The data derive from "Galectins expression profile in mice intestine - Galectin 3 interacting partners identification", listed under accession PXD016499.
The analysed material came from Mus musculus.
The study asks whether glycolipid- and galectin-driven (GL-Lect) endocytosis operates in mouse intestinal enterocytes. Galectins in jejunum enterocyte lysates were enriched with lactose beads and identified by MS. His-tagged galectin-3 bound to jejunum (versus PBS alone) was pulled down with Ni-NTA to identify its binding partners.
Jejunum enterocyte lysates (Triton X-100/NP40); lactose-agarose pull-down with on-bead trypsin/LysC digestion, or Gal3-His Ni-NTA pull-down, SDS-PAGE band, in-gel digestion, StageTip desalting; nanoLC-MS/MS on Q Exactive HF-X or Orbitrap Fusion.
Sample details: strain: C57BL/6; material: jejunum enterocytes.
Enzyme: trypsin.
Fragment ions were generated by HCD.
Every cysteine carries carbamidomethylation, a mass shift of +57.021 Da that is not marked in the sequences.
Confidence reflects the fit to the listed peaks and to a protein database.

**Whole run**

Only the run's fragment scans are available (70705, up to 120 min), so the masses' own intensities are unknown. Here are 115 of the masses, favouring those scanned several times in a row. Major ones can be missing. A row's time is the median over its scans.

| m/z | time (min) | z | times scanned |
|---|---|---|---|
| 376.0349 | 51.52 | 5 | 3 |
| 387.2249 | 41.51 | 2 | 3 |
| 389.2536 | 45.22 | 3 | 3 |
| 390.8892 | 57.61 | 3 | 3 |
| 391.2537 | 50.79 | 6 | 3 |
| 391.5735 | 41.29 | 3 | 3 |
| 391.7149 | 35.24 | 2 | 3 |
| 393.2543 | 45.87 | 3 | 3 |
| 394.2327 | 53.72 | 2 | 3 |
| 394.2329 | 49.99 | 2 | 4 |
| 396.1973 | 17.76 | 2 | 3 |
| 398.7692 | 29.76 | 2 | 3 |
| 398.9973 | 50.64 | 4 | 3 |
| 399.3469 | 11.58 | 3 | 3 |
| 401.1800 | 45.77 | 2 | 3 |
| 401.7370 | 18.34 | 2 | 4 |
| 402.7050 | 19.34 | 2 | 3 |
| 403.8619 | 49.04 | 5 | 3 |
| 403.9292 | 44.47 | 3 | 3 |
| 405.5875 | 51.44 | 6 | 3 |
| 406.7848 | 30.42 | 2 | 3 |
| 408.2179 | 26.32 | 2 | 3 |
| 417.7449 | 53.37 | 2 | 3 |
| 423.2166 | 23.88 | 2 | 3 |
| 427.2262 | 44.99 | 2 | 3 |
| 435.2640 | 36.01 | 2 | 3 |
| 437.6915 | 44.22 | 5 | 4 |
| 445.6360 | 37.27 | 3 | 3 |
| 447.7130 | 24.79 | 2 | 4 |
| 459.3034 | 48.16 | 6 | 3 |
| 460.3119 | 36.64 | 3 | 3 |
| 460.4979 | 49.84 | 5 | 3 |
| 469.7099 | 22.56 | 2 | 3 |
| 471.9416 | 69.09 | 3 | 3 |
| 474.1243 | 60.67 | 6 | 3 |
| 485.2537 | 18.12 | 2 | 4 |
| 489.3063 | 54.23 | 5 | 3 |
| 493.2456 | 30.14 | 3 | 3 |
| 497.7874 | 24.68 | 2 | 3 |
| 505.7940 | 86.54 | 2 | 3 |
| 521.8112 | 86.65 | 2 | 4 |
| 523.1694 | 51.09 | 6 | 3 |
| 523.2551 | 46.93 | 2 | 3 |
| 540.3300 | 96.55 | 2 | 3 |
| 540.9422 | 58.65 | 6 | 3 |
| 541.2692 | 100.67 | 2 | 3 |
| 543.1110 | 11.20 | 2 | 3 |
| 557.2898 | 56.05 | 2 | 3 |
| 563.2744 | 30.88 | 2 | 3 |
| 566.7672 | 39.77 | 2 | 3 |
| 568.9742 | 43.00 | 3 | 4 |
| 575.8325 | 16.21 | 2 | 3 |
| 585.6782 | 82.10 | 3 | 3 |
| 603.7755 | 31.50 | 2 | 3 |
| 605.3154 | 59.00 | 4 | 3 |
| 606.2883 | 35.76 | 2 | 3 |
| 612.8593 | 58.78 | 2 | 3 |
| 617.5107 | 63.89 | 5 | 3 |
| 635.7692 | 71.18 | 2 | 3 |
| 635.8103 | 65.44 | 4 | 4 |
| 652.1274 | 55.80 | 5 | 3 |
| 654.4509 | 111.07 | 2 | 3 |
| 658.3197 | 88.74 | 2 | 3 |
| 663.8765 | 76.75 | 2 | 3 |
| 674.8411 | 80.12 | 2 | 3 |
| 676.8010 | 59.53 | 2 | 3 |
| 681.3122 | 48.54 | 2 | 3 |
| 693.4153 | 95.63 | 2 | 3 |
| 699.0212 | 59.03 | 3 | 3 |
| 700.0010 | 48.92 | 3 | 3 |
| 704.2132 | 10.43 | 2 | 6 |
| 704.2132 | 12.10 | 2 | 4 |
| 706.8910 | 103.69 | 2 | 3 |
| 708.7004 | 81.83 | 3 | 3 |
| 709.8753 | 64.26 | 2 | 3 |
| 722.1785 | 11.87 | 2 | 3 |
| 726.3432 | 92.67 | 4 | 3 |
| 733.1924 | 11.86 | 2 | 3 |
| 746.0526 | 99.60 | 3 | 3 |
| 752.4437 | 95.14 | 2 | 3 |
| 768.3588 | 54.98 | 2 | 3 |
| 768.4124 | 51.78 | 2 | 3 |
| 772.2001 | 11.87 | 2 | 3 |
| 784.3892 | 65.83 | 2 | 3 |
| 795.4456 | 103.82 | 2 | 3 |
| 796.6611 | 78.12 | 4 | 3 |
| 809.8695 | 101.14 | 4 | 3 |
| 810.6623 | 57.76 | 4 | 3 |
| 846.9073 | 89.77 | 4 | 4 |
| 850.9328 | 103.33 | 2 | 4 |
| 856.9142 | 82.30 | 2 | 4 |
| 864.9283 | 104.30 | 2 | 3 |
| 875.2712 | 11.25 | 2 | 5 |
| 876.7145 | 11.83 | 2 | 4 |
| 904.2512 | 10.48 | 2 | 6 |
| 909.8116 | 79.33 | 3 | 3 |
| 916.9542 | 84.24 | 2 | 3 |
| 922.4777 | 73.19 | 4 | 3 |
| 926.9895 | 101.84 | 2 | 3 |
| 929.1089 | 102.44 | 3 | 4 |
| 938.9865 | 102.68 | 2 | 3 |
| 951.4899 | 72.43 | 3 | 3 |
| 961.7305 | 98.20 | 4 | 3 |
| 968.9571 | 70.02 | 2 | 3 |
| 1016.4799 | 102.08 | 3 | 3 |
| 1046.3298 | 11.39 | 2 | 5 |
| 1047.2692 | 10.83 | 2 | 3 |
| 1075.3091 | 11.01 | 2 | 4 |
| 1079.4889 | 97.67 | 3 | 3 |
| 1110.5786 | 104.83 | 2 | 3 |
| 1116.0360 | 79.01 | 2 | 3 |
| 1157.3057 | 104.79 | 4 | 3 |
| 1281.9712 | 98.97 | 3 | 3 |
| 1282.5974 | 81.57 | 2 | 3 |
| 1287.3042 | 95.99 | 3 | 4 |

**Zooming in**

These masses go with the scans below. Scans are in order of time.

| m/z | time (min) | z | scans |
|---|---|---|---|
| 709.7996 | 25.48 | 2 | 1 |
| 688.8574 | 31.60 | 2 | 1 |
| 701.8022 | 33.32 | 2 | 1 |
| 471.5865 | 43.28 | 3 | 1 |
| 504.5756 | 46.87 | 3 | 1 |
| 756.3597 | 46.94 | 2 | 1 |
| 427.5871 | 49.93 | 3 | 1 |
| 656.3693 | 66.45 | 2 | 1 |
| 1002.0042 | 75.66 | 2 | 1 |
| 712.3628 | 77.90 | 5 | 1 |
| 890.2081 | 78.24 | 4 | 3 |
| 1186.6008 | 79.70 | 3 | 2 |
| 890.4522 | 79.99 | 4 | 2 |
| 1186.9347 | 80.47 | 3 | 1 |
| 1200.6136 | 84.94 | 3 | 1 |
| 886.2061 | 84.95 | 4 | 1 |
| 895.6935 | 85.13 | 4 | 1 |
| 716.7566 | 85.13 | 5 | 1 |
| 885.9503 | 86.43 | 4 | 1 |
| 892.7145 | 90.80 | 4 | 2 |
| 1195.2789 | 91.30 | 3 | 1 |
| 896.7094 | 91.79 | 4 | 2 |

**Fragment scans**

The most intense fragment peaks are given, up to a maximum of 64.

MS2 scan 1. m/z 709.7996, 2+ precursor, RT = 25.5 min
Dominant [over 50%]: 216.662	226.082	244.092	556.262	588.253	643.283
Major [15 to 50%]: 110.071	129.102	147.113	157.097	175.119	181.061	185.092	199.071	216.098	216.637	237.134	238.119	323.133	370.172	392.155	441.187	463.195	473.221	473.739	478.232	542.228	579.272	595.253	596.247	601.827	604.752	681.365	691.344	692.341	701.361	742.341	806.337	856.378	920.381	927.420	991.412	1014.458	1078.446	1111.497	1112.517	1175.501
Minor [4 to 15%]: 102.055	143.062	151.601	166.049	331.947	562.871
Peaks accounted for:
  102.055 a1+
  129.102 y1-H2O+
  147.113 y1+
  216.098 a2+
  226.082 b2-H2O+
  244.092 b2+
  323.133 b3-H2O+
  370.172 internal NPSA
  441.187 y3+
  478.232 y4-CH4SO+
  542.228 y4+
  588.253 y10++
  595.253 b6-H2O+
  643.283 y5+
  742.341 y6-CH4SO+
  806.337 y6+
  856.378 y7-CH4SO+
  920.381 y7+
  927.420 y8-CH4SO+
  991.412 y8+
  1078.446 y9+
  1111.497 y10-CH4SO+
  1175.501 y10+
Match: ENPSANYTTM(+15.99)M(+15.99)K [0.99]

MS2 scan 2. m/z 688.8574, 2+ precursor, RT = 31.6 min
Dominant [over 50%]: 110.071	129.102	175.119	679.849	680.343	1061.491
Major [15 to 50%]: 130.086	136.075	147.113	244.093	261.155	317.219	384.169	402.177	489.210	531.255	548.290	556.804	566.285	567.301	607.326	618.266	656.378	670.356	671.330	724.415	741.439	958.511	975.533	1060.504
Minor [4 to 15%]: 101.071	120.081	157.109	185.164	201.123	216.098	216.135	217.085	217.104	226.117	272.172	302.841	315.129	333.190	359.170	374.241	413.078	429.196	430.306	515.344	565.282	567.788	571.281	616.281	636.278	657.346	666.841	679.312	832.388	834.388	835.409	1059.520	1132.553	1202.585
Peaks accounted for:
  110.071 imm H
  120.081 imm F
  136.075 imm Y
  157.109 y1-H2O+
  175.119 y1+
  384.169 b3-H2O+
  402.177 b3+
  489.210 b4+
  515.344 y4+
  548.290 y9-NH3++
  556.804 y9++
  607.326 y10++
  618.266 b5-H2O+
  636.278 b5+
  679.849 p-H2O++
  680.343 p-NH3++
  724.415 y6-NH3+
  741.439 y6+
  958.511 y8-NH3+
  975.533 y8+
  1202.585 b10+
Match: YTHSFPEALRR [0.99]

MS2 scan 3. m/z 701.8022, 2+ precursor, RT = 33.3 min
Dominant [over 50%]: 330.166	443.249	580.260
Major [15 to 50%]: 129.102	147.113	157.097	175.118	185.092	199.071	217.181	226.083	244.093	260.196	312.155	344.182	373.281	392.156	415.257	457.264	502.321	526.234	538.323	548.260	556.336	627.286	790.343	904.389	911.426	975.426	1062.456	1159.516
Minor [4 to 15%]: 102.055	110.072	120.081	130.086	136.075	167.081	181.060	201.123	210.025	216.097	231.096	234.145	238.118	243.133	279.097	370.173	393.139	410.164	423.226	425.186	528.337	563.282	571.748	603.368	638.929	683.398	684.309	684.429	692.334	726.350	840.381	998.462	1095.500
Against scan 1, the neutral mass is about 15.99 Da lighter. The peaks in common include that scan's b2+ and y1+. Shifted by that mass: scan 1's y3+ to 425.186, y4+ to 526.234, y5+ to 627.286, y6+ to 790.343, y7+ to 904.389.
Peaks accounted for:
  102.055 a1+
  129.102 y1-H2O+
  130.086 y1-NH3+
  136.075 imm Y
  147.113 y1+
  216.097 a2+
  226.083 b2-H2O+
  244.093 b2+
  370.173 internal NPSA
  410.164 b4-H2O+
  425.186 y3+
  526.234 y4+
  548.260 y10-CH4SO++
  563.282 y5-CH4SO+
  571.748 y10-NH3++
  580.260 y10++
  627.286 y5+
  726.350 y6-CH4SO+
  790.343 y6+
  904.389 y7+
  911.426 y8-CH4SO+
  975.426 y8+
  998.462 y9-CH4SO+
  1062.456 y9+
  1159.516 y10+
Match: ENPSANYTTMM(+15.99)K [0.55] / ENPSANYTTM(+15.99)MK [0.45]
The peaks do not settle the modification site.

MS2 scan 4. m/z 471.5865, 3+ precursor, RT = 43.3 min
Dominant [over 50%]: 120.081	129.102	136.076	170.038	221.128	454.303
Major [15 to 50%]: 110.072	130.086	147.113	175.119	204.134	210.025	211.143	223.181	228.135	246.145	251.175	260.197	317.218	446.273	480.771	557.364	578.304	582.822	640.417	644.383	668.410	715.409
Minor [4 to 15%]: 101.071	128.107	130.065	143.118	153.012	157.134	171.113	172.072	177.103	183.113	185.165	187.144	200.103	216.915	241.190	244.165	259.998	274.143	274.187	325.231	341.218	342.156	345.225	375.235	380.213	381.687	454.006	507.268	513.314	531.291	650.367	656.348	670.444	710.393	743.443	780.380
Peaks accounted for:
  101.071 imm Q
  110.072 imm H
  120.081 imm F
  129.102 y1-H2O+
  130.086 y1-NH3+
  147.113 y1+
  204.134 y2+
  221.128 a2+
  317.218 y3+
  342.156 internal GFH
  480.771 y8++
  507.268 internal HLQQ
  582.822 y10++
  656.348 y11++
  710.393 y6+
Match: TFGFHLQQHLGK [0.99]

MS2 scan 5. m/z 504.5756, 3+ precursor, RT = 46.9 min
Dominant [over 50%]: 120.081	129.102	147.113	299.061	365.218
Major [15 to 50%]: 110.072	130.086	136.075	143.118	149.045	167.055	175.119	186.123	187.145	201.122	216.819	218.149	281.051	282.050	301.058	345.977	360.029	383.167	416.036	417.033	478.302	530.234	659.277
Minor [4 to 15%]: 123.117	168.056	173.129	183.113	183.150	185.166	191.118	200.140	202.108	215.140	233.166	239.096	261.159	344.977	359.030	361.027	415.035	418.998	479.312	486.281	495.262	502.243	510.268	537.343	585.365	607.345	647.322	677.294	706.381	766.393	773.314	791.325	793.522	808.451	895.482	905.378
Peaks accounted for:
  120.081 imm F
  129.102 y1-H2O+
  130.086 y1-NH3+
  147.113 y1+
  183.113 y3++
  200.140 y2-H2O+
  201.122 y2-NH3+
  218.149 y2+
  365.218 y3+
  383.167 b3-H2O+
  478.302 y4+
  530.234 b4-H2O+
  607.345 y5+
  659.277 b5-H2O+
  677.294 b5+
  773.314 b6-H2O+
  791.325 b6+
  905.378 b7+
Match: EDRFENNELFAK [0.99]

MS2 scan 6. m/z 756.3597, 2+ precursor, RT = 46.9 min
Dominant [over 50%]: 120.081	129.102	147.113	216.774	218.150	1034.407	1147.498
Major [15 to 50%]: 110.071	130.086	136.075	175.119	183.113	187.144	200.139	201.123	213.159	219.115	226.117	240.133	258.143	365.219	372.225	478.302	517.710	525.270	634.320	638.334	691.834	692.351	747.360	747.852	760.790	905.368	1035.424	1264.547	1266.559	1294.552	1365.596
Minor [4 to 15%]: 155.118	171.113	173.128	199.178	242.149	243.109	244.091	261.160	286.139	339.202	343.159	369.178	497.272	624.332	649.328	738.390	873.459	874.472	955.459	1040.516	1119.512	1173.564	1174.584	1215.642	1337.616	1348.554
Same neutral mass as scan 5, in a different charge state and at about the same time. The peaks in common include scan 5's b7+, y1+, y2+, y3+ and y4+.
Peaks accounted for:
  120.081 imm F
  129.102 y1-H2O+
  130.086 y1-NH3+
  147.113 y1+
  200.139 y2-H2O+
  201.123 y2-NH3+
  218.150 y2+
  244.091 internal EN
  261.160 internal LF
  365.219 y3+
  478.302 y4+
  517.710 b8++
  634.320 y10++
  691.834 y11++
  747.360 p-H2O++
  747.852 p-NH3++
  905.368 b7+
  1034.407 b8+
  1147.498 b9+
  1294.552 b10+
  1348.554 b11-NH3+
  1365.596 b11+
Match: EDRFENNELFAK [0.99]

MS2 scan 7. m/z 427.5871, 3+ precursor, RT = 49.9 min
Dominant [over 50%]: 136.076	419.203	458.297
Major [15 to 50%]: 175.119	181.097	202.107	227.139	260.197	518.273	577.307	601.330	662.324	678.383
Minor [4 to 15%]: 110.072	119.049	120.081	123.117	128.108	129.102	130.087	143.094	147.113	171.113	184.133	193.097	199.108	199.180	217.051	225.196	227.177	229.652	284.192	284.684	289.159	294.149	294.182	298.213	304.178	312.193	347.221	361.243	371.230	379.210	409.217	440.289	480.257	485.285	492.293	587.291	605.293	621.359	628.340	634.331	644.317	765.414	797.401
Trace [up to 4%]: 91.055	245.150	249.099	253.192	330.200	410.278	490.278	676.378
Peaks accounted for:
  110.072 imm H
  120.081 imm F
  175.119 y1+
  199.180 a2+
  227.177 b2+
  289.159 y5++
  409.217 y3+
  480.257 y4+
  492.293 b4+
  577.307 y5+
  676.378 y6+
Match: IIQHLVPASFR [0.90]
Probable co-eluting peptide: RFDVSGYPTLK, 3+, precursor 428.23. Ions: y1+ 147.113, y2+ 260.197, b2+ 304.178, y3+ 361.243, b3+ 419.203, y4+ 458.297, b4+ 518.273, y5+ 621.359, b6+ 662.324, y6+ 678.383, y7+ 765.414

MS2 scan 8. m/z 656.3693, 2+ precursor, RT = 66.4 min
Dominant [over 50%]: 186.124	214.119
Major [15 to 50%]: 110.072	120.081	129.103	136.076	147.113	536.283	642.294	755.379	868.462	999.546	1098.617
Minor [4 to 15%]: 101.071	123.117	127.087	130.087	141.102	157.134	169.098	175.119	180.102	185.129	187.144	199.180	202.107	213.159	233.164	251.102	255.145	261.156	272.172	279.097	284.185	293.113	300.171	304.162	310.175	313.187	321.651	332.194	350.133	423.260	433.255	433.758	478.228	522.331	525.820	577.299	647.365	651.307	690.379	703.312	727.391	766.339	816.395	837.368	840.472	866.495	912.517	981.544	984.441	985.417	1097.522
Peaks accounted for:
  129.103 y1-H2O+
  130.087 y1-NH3+
  136.076 imm Y
  147.113 y1+
  186.124 a2+
  214.119 b2+
  310.175 y2+
  313.187 b3+
  423.260 y3+
  522.331 y4+
  647.365 p-H2O++
  912.517 y8+
  981.544 y9-H2O+
  999.546 y9+
  1098.617 y10+
Match: NVVSGGYLVLYK [0.99]
Probable co-eluting peptide: RNENQLIIFADDTYPR, 3+, precursor 655.67. Ions: y1+ 175.119, y2+ 272.172, y4+ 536.283, b5+ 642.294, y5+ 651.307, b6+ 755.379, y6+ 766.339, y7+ 837.368, b7+ 868.462, y8+ 984.441, y9+ 1097.522

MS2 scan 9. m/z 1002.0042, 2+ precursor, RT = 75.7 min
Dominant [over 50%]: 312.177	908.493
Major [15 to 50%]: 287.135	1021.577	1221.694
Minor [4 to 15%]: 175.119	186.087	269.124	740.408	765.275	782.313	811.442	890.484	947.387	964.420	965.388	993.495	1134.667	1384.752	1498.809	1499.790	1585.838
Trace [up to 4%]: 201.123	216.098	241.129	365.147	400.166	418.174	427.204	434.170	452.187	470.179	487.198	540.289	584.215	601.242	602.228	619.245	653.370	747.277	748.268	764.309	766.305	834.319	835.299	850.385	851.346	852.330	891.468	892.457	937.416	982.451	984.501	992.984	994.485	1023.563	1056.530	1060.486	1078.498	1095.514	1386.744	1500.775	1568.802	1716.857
Peaks accounted for:
  175.119 y1+
  186.087 b2+
  201.123 internal SL
  216.098 internal NT
  269.124 b3-H2O+
  287.135 b3+
  312.177 y2+
  365.147 internal SNY
  400.166 b4-H2O+
  418.174 b4+
  427.204 y3+
  434.170 internal NTMS
  487.198 b5-H2O+
  540.289 y4+
  601.242 b6-H2O+
  602.228 b6-NH3+
  619.245 b6+
  653.370 y5+
  740.408 y6+
  764.309 b7-H2O+
  782.313 b7+
  811.442 y7+
  890.484 y8-H2O+
  891.468 y8-NH3+
  908.493 y8+
  964.420 b9-H2O+
  993.495 p-NH3++
  1021.577 y9+
  1078.498 b10-NH3+
  1095.514 b10+
  1134.667 y10+
  1221.694 y11+
  1384.752 y12+
  1498.809 y13+
  1568.802 y14-NH3+
  1585.838 y14+
  1716.857 y15+
Match: ANTMSNYSLLPASLLDHR [0.99]

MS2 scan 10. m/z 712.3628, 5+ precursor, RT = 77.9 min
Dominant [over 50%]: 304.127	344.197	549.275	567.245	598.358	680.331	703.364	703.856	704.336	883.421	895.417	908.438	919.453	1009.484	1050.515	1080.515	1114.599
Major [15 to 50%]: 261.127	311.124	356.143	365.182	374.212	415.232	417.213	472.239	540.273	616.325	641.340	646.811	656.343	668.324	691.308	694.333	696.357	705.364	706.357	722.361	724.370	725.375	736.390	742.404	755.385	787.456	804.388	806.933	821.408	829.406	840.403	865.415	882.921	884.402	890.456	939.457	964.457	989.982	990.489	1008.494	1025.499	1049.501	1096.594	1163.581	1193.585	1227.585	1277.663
Peaks accounted for:
  344.197 b3+
  356.143 internal PEE
  365.182 y3+
  472.239 internal DKDI
  540.273 b10-H2O++
  549.275 b10++
  567.245 y5+
  616.325 y6-CH4SO+
  641.340 b12++
  668.324 internal PEEIAQ
  680.331 y6+
  696.357 b13-H2O++
  705.364 b13++
  725.375 b7-NH3+
  742.404 b7+
  882.921 y17++
  883.421 y17++ isotope
  939.457 y18++
  989.982 y19++
  990.489 y19++ isotope
  1025.499 y20++
  1080.515 b10-NH3+
  1193.585 b11-NH3+
Match: QSKPVTTPEEIAQVATISANGDKDIGNIISDAM(+15.99)K [0.90]

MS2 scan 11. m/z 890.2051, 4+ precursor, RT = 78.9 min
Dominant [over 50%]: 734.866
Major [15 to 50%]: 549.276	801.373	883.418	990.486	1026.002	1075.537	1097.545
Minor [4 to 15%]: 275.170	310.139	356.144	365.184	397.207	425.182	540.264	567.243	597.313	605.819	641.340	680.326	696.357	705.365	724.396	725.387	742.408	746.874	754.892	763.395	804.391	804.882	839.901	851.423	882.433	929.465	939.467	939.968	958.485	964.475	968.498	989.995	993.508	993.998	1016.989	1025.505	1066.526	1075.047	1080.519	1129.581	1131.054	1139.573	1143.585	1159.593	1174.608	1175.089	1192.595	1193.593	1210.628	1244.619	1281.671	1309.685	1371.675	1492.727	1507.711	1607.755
Same neutral mass as scan 10, at another charge. The peaks in common include scan 10's b12++, b13++, y3+, y5+, y6+, y18++, y19++ and y20++.
Peaks accounted for:
  356.144 internal PEE
  365.184 y3+
  397.207 y7++
  540.264 b10-H2O++
  549.276 b10++
  567.243 y5+
  597.313 b11-NH3++
  605.819 b11++
  641.340 b12++
  680.326 y6+
  696.357 b13-H2O++
  705.365 b13++
  724.396 b7-H2O+
  725.387 b7-NH3+
  742.408 b7+
  746.874 y14++
  754.892 b14++
  939.467 y18++
  939.968 y18++ isotope
  964.475 y9+
  968.498 b9+
  989.995 y19++
  993.508 y20-CH4SO++
  1016.989 y20-NH3++
  1025.505 y20++
  1026.002 y20++ isotope
  1066.526 y21-NH3++
  1075.047 y21++
  1080.519 b10-NH3+
  1097.545 b10+
  1175.089 b23-NH3++
  1192.595 y11+
  1193.593 b11-NH3+
  1210.628 b11+
  1281.671 b12+
  1492.727 y14+
Match: QSKPVTTPEEIAQVATISANGDKDIGNIISDAM(+15.99)K [0.90]

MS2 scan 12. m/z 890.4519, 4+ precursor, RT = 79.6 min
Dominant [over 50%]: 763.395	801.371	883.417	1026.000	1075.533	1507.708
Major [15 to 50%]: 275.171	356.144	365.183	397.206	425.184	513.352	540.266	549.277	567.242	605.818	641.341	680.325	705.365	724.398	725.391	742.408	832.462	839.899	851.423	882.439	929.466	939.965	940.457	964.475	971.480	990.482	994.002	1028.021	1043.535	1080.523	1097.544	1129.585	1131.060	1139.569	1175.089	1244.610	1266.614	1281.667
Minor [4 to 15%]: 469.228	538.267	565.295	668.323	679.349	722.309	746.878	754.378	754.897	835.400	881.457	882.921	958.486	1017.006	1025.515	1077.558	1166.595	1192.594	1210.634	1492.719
Against scan 11, the neutral mass is about 0.99 Da heavier. Shared peaks include that scan's y3+, y5+, y6+, y7++, y9+, y11+, y14+ and y14++. Moved by the same mass, divided by the ion's charge: scan 11's y18++ to 939.965, y19++ to 990.482, y20++ to 1026.000, y21++ to 1075.533.
Peaks accounted for:
  356.144 internal PEE
  365.183 y3+
  397.206 y7++
  469.228 internal PEEI
  540.266 b10-H2O++
  549.277 b10++
  567.242 y5+
  605.818 b11++
  641.341 b12++
  668.323 internal PEEIAQ
  680.325 y6+
  705.365 b13++
  724.398 b7-H2O+
  725.391 b7-NH3+
  742.408 b7+
  746.878 y14++
  754.897 b14++
  839.899 y16++
  883.417 y17++
  939.965 y18++
  958.486 y19-CH4SO++
  964.475 y9+
  990.482 y19++
  994.002 y20-CH4SO++
  1017.006 y20-H2O++
  1025.515 b20-NH3++
  1026.000 y20++
  1043.535 y21-CH4SO++
  1075.533 y21++
  1077.558 y10+
  1080.523 b10-NH3+
  1097.544 b10+
  1131.060 y22-NH3++
  1139.569 y22++
  1175.089 y23++
  1192.594 y11+
  1210.634 b11+
  1281.667 b12+
  1492.719 y14+
Match: QSKPVTTPEEIAQVATISAN(+0.98)GDKDIGNIISDAM(+15.99)K [0.95]

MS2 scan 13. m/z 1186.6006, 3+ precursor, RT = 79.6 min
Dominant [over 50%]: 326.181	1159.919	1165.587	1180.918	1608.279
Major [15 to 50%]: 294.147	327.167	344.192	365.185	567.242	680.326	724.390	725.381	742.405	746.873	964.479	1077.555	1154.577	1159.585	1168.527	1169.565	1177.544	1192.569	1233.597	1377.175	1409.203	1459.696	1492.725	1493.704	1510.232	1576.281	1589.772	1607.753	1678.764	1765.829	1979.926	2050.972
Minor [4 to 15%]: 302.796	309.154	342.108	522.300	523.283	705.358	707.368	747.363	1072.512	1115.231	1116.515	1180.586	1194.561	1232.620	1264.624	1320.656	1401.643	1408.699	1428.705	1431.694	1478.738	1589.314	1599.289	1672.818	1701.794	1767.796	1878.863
Same neutral mass as scan 10, in a different charge state, but 2 min later. Recurring here: that scan's b3+, b7+, b13++, y3+, y5+ and y6+.
Peaks accounted for:
  294.147 y2+
  326.181 b3-H2O+
  327.167 b3-NH3+
  344.192 b3+
  365.185 y3+
  522.300 b5-H2O+
  523.283 b5-NH3+
  567.242 y5+
  680.326 y6+
  705.358 b13++
  724.390 b7-H2O+
  725.381 b7-NH3+
  742.405 b7+
  746.873 y14++
  964.479 y9+
  1077.555 y10+
  1165.587 y23-H2O++
  1180.586 p-H2O+++
  1180.918 p-NH3+++
  1232.620 b24-NH3++
  1264.624 b12-NH3+
  1408.699 y27++
  1492.725 y14+
  1599.289 y31-NH3++
Match: QSKPVTTPEEIAQVATISANGDKDIGNIISDAM(+15.99)K [0.90]

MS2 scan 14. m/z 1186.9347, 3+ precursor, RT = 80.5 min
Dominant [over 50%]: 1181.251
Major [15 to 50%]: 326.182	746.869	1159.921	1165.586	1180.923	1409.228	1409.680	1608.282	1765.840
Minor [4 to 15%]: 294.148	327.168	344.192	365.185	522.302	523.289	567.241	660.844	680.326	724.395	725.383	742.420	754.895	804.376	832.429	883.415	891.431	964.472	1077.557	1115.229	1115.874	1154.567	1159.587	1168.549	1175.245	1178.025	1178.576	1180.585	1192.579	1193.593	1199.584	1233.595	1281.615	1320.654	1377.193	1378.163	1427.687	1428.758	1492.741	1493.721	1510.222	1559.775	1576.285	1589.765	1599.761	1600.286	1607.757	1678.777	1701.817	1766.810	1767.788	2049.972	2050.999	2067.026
The same neutral mass as scan 12, at another charge. Shared peaks include scan 12's y5+, y6+, y9+, y10+, y11+, y14+, y14++ and y17++.
Peaks accounted for:
  294.148 y2+
  326.182 b3-H2O+
  327.168 b3-NH3+
  344.192 b3+
  365.185 y3+
  522.302 b5-H2O+
  523.289 b5-NH3+
  567.241 y5+
  660.844 y12++
  680.326 y6+
  724.395 b7-H2O+
  725.383 b7-NH3+
  742.420 b7+
  746.869 y14++
  754.895 b14++
  804.376 y15++
  832.429 b16-NH3++
  883.415 y17++
  964.472 y9+
  1077.557 y10+
  1115.229 y32+++
  1180.923 p-H2O+++
  1181.251 p-NH3+++
  1192.579 y11+
  1193.593 b11-NH3+
  1492.741 y14+
  1510.222 y29++
  1559.775 y30++
  1589.765 y15-H2O+
  1599.761 y31-NH3++
  1607.757 y15+
  1608.282 y31++
  1678.777 y16+
  1701.817 y17-CH4SO+
  1765.840 y17+
  2050.999 y20+
  2067.026 b20+
Match: QSKPVTTPEEIAQVATISAN(+0.98)GDKDIGNIISDAM(+15.99)K [0.99]

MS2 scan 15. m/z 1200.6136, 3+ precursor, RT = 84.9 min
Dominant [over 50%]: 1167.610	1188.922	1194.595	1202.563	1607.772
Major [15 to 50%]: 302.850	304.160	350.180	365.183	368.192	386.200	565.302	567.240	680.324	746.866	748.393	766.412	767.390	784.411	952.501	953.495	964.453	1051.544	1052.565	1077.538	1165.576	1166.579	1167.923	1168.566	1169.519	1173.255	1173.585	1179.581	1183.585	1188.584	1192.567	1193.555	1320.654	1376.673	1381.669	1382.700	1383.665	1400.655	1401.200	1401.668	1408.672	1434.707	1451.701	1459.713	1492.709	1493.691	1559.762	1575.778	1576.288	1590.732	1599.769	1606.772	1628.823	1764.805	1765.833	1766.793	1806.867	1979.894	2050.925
Peaks accounted for:
  365.183 y3+
  368.192 b3-H2O+
  386.200 b3+
  565.302 b5-NH3+
  567.240 y5+
  680.324 y6+
  746.866 y14++
  766.412 b7-H2O+
  767.390 b7-NH3+
  784.411 b7+
  953.495 b18-NH3++
  964.453 y9+
  1077.538 y10+
  1165.576 y23-H2O++
  1192.567 y11+
  1194.595 p-H2O+++
  1320.654 y12+
  1408.672 y27++
  1434.707 b13-NH3+
  1451.701 b13+
  1492.709 y14+
  1606.772 y15+
  1607.772 y31++
  1764.805 y17+
Match: (+42.01)-QSKPVTTPEEIAQVATISANGDKDIGNIISDAM(+15.99)K [0.25] / QSK(+42.01)PVTTPEEIAQVATISANGDKDIGNIISDAM(+15.99)K [0.05]
The peaks do not settle the modification site.

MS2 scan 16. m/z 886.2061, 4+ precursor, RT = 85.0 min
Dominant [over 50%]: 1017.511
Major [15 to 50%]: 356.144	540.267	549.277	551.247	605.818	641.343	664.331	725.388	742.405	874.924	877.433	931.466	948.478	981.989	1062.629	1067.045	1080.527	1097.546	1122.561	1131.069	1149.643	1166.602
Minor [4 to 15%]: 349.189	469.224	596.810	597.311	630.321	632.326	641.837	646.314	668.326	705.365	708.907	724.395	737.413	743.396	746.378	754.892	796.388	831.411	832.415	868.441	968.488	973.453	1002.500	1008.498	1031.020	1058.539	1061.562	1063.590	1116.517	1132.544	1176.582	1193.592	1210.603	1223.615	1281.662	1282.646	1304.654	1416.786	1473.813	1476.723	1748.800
Against scan 10, this peptide measures about 15.98 Da lighter. Shared peaks include that scan's b7+, b10++, b12++ and b13++. Shifted by that mass, divided by the ion's charge: scan 10's y17++ to 874.924, y18++ to 931.466, y19++ to 981.989, y20++ to 1017.511.
Peaks accounted for:
  349.189 y3+
  356.144 internal PEE
  469.224 internal PEEI
  540.267 b10-H2O++
  549.277 b10++
  551.247 y5+
  596.810 b11-H2O++
  597.311 b11-NH3++
  605.818 b11++
  632.326 b12-H2O++
  641.343 b12++
  646.314 y6-H2O+
  664.331 y6+
  668.326 internal PEEIAQ
  705.365 b13++
  724.395 b7-H2O+
  725.388 b7-NH3+
  742.405 b7+
  746.378 b14-NH3++
  754.892 b14++
  831.411 y16++
  832.415 b16-NH3++
  874.924 y17++
  931.466 y18++
  948.478 y9+
  968.488 b9+
  981.989 y19++
  1008.498 y20-H2O++
  1017.511 y20++
  1058.539 y21-NH3++
  1061.562 y10+
  1067.045 y21++
  1080.527 b10-NH3+
  1097.546 b10+
  1122.561 y22-NH3++
  1131.069 y22++
  1166.602 y23++
  1176.582 y11+
  1193.592 b11-NH3+
  1281.662 b12+
  1476.723 y14+
Match: QSKPVTTPEEIAQVATISANGDKDIGNIISDAMK [0.99]

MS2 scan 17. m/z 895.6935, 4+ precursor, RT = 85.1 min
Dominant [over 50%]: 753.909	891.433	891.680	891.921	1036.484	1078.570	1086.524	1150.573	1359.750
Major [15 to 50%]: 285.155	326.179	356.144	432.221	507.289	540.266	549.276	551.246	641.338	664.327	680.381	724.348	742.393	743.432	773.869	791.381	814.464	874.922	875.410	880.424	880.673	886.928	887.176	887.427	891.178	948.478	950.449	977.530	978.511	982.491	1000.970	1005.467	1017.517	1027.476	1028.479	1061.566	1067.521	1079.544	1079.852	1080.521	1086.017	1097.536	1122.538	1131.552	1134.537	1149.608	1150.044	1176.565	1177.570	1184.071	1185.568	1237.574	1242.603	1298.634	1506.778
Peaks accounted for:
  285.155 internal IGN
  326.179 b3-H2O+
  356.144 internal PEE
  540.266 b10-H2O++
  549.276 b10++
  551.246 y5+
  641.338 b12++
  664.327 y6+
  724.348 y21+++
  891.178 p-H2O++++
  891.433 p-NH3++++
  891.680 p-NH3++++ isotope
  948.478 y9+
  950.449 y18++
  1000.970 y19++
  1027.476 y20-H2O++
  1036.484 y20++
  1061.566 y10+
  1080.521 b10-NH3+
  1086.017 y21++
  1086.524 y21++ isotope
  1097.536 b10+
  1150.044 y22++
  1176.565 y23-H2O++
  1185.568 y23++
Match: QSKPVTTPEEIAQVATISANGDKDIGNIISDAMK and a calcium ion in place of two protons (+37.947 Da), position not fixed by the fragments [0.40]

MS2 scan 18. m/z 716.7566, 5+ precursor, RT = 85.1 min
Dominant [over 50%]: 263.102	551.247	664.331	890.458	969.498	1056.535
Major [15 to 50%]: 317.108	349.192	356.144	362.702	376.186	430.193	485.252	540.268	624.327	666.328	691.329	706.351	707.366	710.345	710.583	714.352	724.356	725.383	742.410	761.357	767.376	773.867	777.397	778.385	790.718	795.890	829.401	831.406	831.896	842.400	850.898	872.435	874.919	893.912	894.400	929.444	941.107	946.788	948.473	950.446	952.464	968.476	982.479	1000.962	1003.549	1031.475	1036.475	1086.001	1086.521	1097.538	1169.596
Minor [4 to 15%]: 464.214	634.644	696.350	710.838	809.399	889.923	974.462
Peaks accounted for: -
Match: not identified

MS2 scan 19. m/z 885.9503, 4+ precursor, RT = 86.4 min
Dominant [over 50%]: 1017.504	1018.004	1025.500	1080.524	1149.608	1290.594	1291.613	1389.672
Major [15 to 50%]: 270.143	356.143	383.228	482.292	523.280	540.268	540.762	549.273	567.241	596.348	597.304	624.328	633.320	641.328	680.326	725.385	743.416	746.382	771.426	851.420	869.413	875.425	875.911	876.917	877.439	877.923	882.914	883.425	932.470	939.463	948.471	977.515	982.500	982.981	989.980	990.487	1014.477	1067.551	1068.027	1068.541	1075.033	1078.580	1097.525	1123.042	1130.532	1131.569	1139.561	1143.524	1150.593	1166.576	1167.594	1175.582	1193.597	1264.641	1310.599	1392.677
Against scan 10, this peptide measures about 17.01 Da lighter. Shared peaks include that scan's y5+, y6+, y17++, y18++, y19++ and y20++. Shifted by that mass, divided by the ion's charge: that scan's b7+ to 725.385, b10++ to 540.762.
Peaks accounted for:
  356.143 internal PEE
  523.280 b5+
  540.762 b10++
  567.241 y5+
  597.304 b11++
  624.328 b6+
  680.326 y6+
  725.385 b7+
  746.382 b14++
  882.914 y17++
  932.470 b18++
  939.463 y18++
  989.980 y19++
  990.487 y19++ isotope
  1025.500 y20++
  1075.033 y21++
  1080.524 b10+
  1130.532 y22-NH3++
  1166.576 b23-NH3++
  1175.582 b11-H2O+
  1193.597 b11+
  1264.641 b12+
  1392.677 b13+
Match: (-17.03)-QSKPVTTPEEIAQVATISANGDKDIGNIISDAM(+15.99)K [0.90]

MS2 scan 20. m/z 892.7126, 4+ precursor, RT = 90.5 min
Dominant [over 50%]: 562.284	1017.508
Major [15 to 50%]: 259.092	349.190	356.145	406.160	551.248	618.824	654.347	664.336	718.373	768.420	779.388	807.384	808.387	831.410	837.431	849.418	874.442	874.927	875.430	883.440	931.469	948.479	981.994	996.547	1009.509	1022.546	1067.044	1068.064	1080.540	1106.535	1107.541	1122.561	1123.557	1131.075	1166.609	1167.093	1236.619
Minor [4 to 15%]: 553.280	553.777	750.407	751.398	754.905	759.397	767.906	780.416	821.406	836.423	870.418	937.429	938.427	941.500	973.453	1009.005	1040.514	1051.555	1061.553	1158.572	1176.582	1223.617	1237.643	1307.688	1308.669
Peaks accounted for: -
Match: unknown

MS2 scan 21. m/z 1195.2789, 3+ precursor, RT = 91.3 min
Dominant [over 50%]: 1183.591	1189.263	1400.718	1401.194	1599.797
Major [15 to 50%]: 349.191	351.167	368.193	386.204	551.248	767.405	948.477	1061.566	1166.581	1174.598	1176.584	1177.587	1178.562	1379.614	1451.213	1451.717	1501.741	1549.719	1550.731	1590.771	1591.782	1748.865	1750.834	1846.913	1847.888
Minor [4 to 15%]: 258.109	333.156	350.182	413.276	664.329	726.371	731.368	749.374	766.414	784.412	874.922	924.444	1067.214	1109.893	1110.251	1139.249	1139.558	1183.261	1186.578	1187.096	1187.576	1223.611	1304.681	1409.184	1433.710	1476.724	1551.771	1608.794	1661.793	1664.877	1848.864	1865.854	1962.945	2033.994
Compared with scan 16, the neutral mass is about 42.02 Da heavier. Shared peaks include scan 16's y5+, y6+, y9+, y10+, y11+, y14+, y17++ and y23++. Moved by the same mass, divided by the ion's charge: that scan's b7+ to 784.412, b10+ to 1139.558, b13++ to 726.371.
Peaks accounted for:
  258.109 b2+
  349.191 y3+
  368.193 b3-H2O+
  386.204 b3+
  551.248 y5+
  664.329 y6+
  726.371 b13++
  766.414 b7-H2O+
  767.405 b7-NH3+
  784.412 b7+
  874.922 y17++
  948.477 y9+
  1061.566 y10+
  1139.558 b10+
  1166.581 y23++
  1176.584 y11+
  1177.587 y11+ isotope
  1189.263 p-H2O+++
  1304.681 y12+
  1400.718 y27++
  1433.710 b13-H2O+
  1451.213 y28++
  1451.717 b13+
  1476.724 y14+
  1501.741 y29++
  1551.771 b30-H2O++
  1590.771 y15+
  1591.782 y15+ isotope
  1599.797 y31++
  1661.793 y16+
  1748.865 y17+
  1962.945 y19+
  2033.994 y20+
Match: (+42.01)-QSKPVTTPEEIAQVATISANGDKDIGNIISDAMK [0.80]

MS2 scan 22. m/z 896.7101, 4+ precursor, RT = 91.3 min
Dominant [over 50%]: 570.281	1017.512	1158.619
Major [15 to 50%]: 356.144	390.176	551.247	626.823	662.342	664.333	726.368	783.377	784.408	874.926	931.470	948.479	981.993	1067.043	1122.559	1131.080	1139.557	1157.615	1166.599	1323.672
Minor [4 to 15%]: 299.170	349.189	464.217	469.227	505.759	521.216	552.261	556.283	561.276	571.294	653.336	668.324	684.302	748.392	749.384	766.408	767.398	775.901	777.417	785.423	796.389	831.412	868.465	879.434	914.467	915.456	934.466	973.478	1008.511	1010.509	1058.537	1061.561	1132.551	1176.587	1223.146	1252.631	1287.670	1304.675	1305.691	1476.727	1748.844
Relative to scan 16, the neutral mass is about 42.02 Da heavier. The peaks in common include that scan's y16++, y17++, y18++, y19++, y20++, y21++, y22++ and y23++. Shifted by that mass, divided by the ion's charge: scan 16's b7+ to 784.408, b9+ to 1010.509, b10+ to 1139.557, b10++ to 570.281, b11++ to 626.823.
Peaks accounted for:
  299.170 internal AQV
  349.189 y3+
  356.144 internal PEE
  464.217 y4+
  469.227 internal PEEI
  505.759 b9++
  551.247 y5+
  561.276 b10-H2O++
  570.281 b10++
  626.823 b11++
  653.336 b12-H2O++
  662.342 b12++
  664.333 y6+
  668.324 internal PEEIAQ
  726.368 b13++
  766.408 b7-H2O+
  767.398 b7-NH3+
  775.901 b14++
  777.417 y7+
  784.408 b7+
  831.412 y16++
  874.926 y17++
  931.470 y18++
  948.479 y9+
  973.478 y19-NH3++
  981.993 y19++
  1008.511 y20-H2O++
  1010.509 b9+
  1017.512 y20++
  1058.537 y21-NH3++
  1061.561 y10+
  1067.043 y21++
  1122.559 y22-NH3++
  1131.080 y22++
  1139.557 b10+
  1166.599 y23++
  1176.587 y11+
  1223.146 y24++
  1252.631 b11+
  1287.670 y25++
  1304.675 y12+
  1323.672 b12+
  1476.727 y14+
  1748.844 y17+
Match: (+42.01)-QSKPVTTPEEIAQVATISANGDKDIGNIISDAMK [0.65]

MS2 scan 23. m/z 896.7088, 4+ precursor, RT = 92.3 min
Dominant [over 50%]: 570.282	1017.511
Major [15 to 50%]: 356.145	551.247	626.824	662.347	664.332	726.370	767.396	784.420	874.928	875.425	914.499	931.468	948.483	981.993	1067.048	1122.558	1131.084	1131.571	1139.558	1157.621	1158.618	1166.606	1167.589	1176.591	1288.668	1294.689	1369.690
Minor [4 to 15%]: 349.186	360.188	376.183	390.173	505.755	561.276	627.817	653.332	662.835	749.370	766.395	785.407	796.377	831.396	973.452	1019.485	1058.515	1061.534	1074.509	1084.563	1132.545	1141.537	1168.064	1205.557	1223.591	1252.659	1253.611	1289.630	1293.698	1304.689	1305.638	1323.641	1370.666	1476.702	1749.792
Peaks accounted for:
  349.186 y3+
  356.145 internal PEE
  505.755 b9++
  551.247 y5+
  561.276 b10-H2O++
  570.282 b10++
  626.824 b11++
  653.332 b12-H2O++
  662.347 b12++
  664.332 y6+
  726.370 b13++
  767.396 b7-NH3+
  784.420 b7+
  874.928 y17++
  875.425 y17++ isotope
  931.468 y18++
  948.483 y9+
  981.993 y19++
  1017.511 y20++
  1067.048 y21++
  1122.558 y22-NH3++
  1131.084 y22++
  1131.571 b22-H2O++
  1139.558 b10+
  1166.606 y23++
  1176.591 y11+
  1253.611 b24-NH3++
  1304.689 y12+
Match: (+42.01)-QSKPVTTPEEIAQVATISANGDKDIGNIISDAMK [0.40]

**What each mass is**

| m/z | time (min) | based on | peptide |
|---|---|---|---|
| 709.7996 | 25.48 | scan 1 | ENPSANYTTM(+15.99)M(+15.99)K |
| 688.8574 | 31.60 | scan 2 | YTHSFPEALRR |
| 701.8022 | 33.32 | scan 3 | ENPSANYTTMM(+15.99)K (site uncertain) |
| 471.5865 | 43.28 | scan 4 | TFGFHLQQHLGK |
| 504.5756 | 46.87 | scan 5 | EDRFENNELFAK |
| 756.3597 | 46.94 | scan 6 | EDRFENNELFAK |
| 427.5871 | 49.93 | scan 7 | IIQHLVPASFR |
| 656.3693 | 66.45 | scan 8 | NVVSGGYLVLYK |
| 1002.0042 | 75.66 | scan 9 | ANTMSNYSLLPASLLDHR |
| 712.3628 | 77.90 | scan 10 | QSKPVTTPEEIAQVATISANGDKDIGNIISDAM(+15.99)K |
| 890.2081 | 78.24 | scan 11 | QSKPVTTPEEIAQVATISANGDKDIGNIISDAM(+15.99)K |
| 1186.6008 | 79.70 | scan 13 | QSKPVTTPEEIAQVATISANGDKDIGNIISDAM(+15.99)K |
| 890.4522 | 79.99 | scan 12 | QSKPVTTPEEIAQVATISAN(+0.98)GDKDIGNIISDAM(+15.99)K |
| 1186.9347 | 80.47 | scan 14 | QSKPVTTPEEIAQVATISAN(+0.98)GDKDIGNIISDAM(+15.99)K |
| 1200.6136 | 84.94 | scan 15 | (+42.01)-QSKPVTTPEEIAQVATISANGDKDIGNIISDAM(+15.99)K (only a guess) |
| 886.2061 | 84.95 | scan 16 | QSKPVTTPEEIAQVATISANGDKDIGNIISDAMK |
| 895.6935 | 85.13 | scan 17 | QSKPVTTPEEIAQVATISANGDKDIGNIISDAMK + a calcium ion in place of two protons (+37.947 Da) (site open) (only a guess) |
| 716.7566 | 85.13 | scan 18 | no label |
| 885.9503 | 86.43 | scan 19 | (-17.03)-QSKPVTTPEEIAQVATISANGDKDIGNIISDAM(+15.99)K |
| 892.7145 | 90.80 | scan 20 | no label |
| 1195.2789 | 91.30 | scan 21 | (+42.01)-QSKPVTTPEEIAQVATISANGDKDIGNIISDAMK (uncertain) |
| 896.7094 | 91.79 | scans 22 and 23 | (+42.01)-QSKPVTTPEEIAQVATISANGDKDIGNIISDAMK (uncertain) |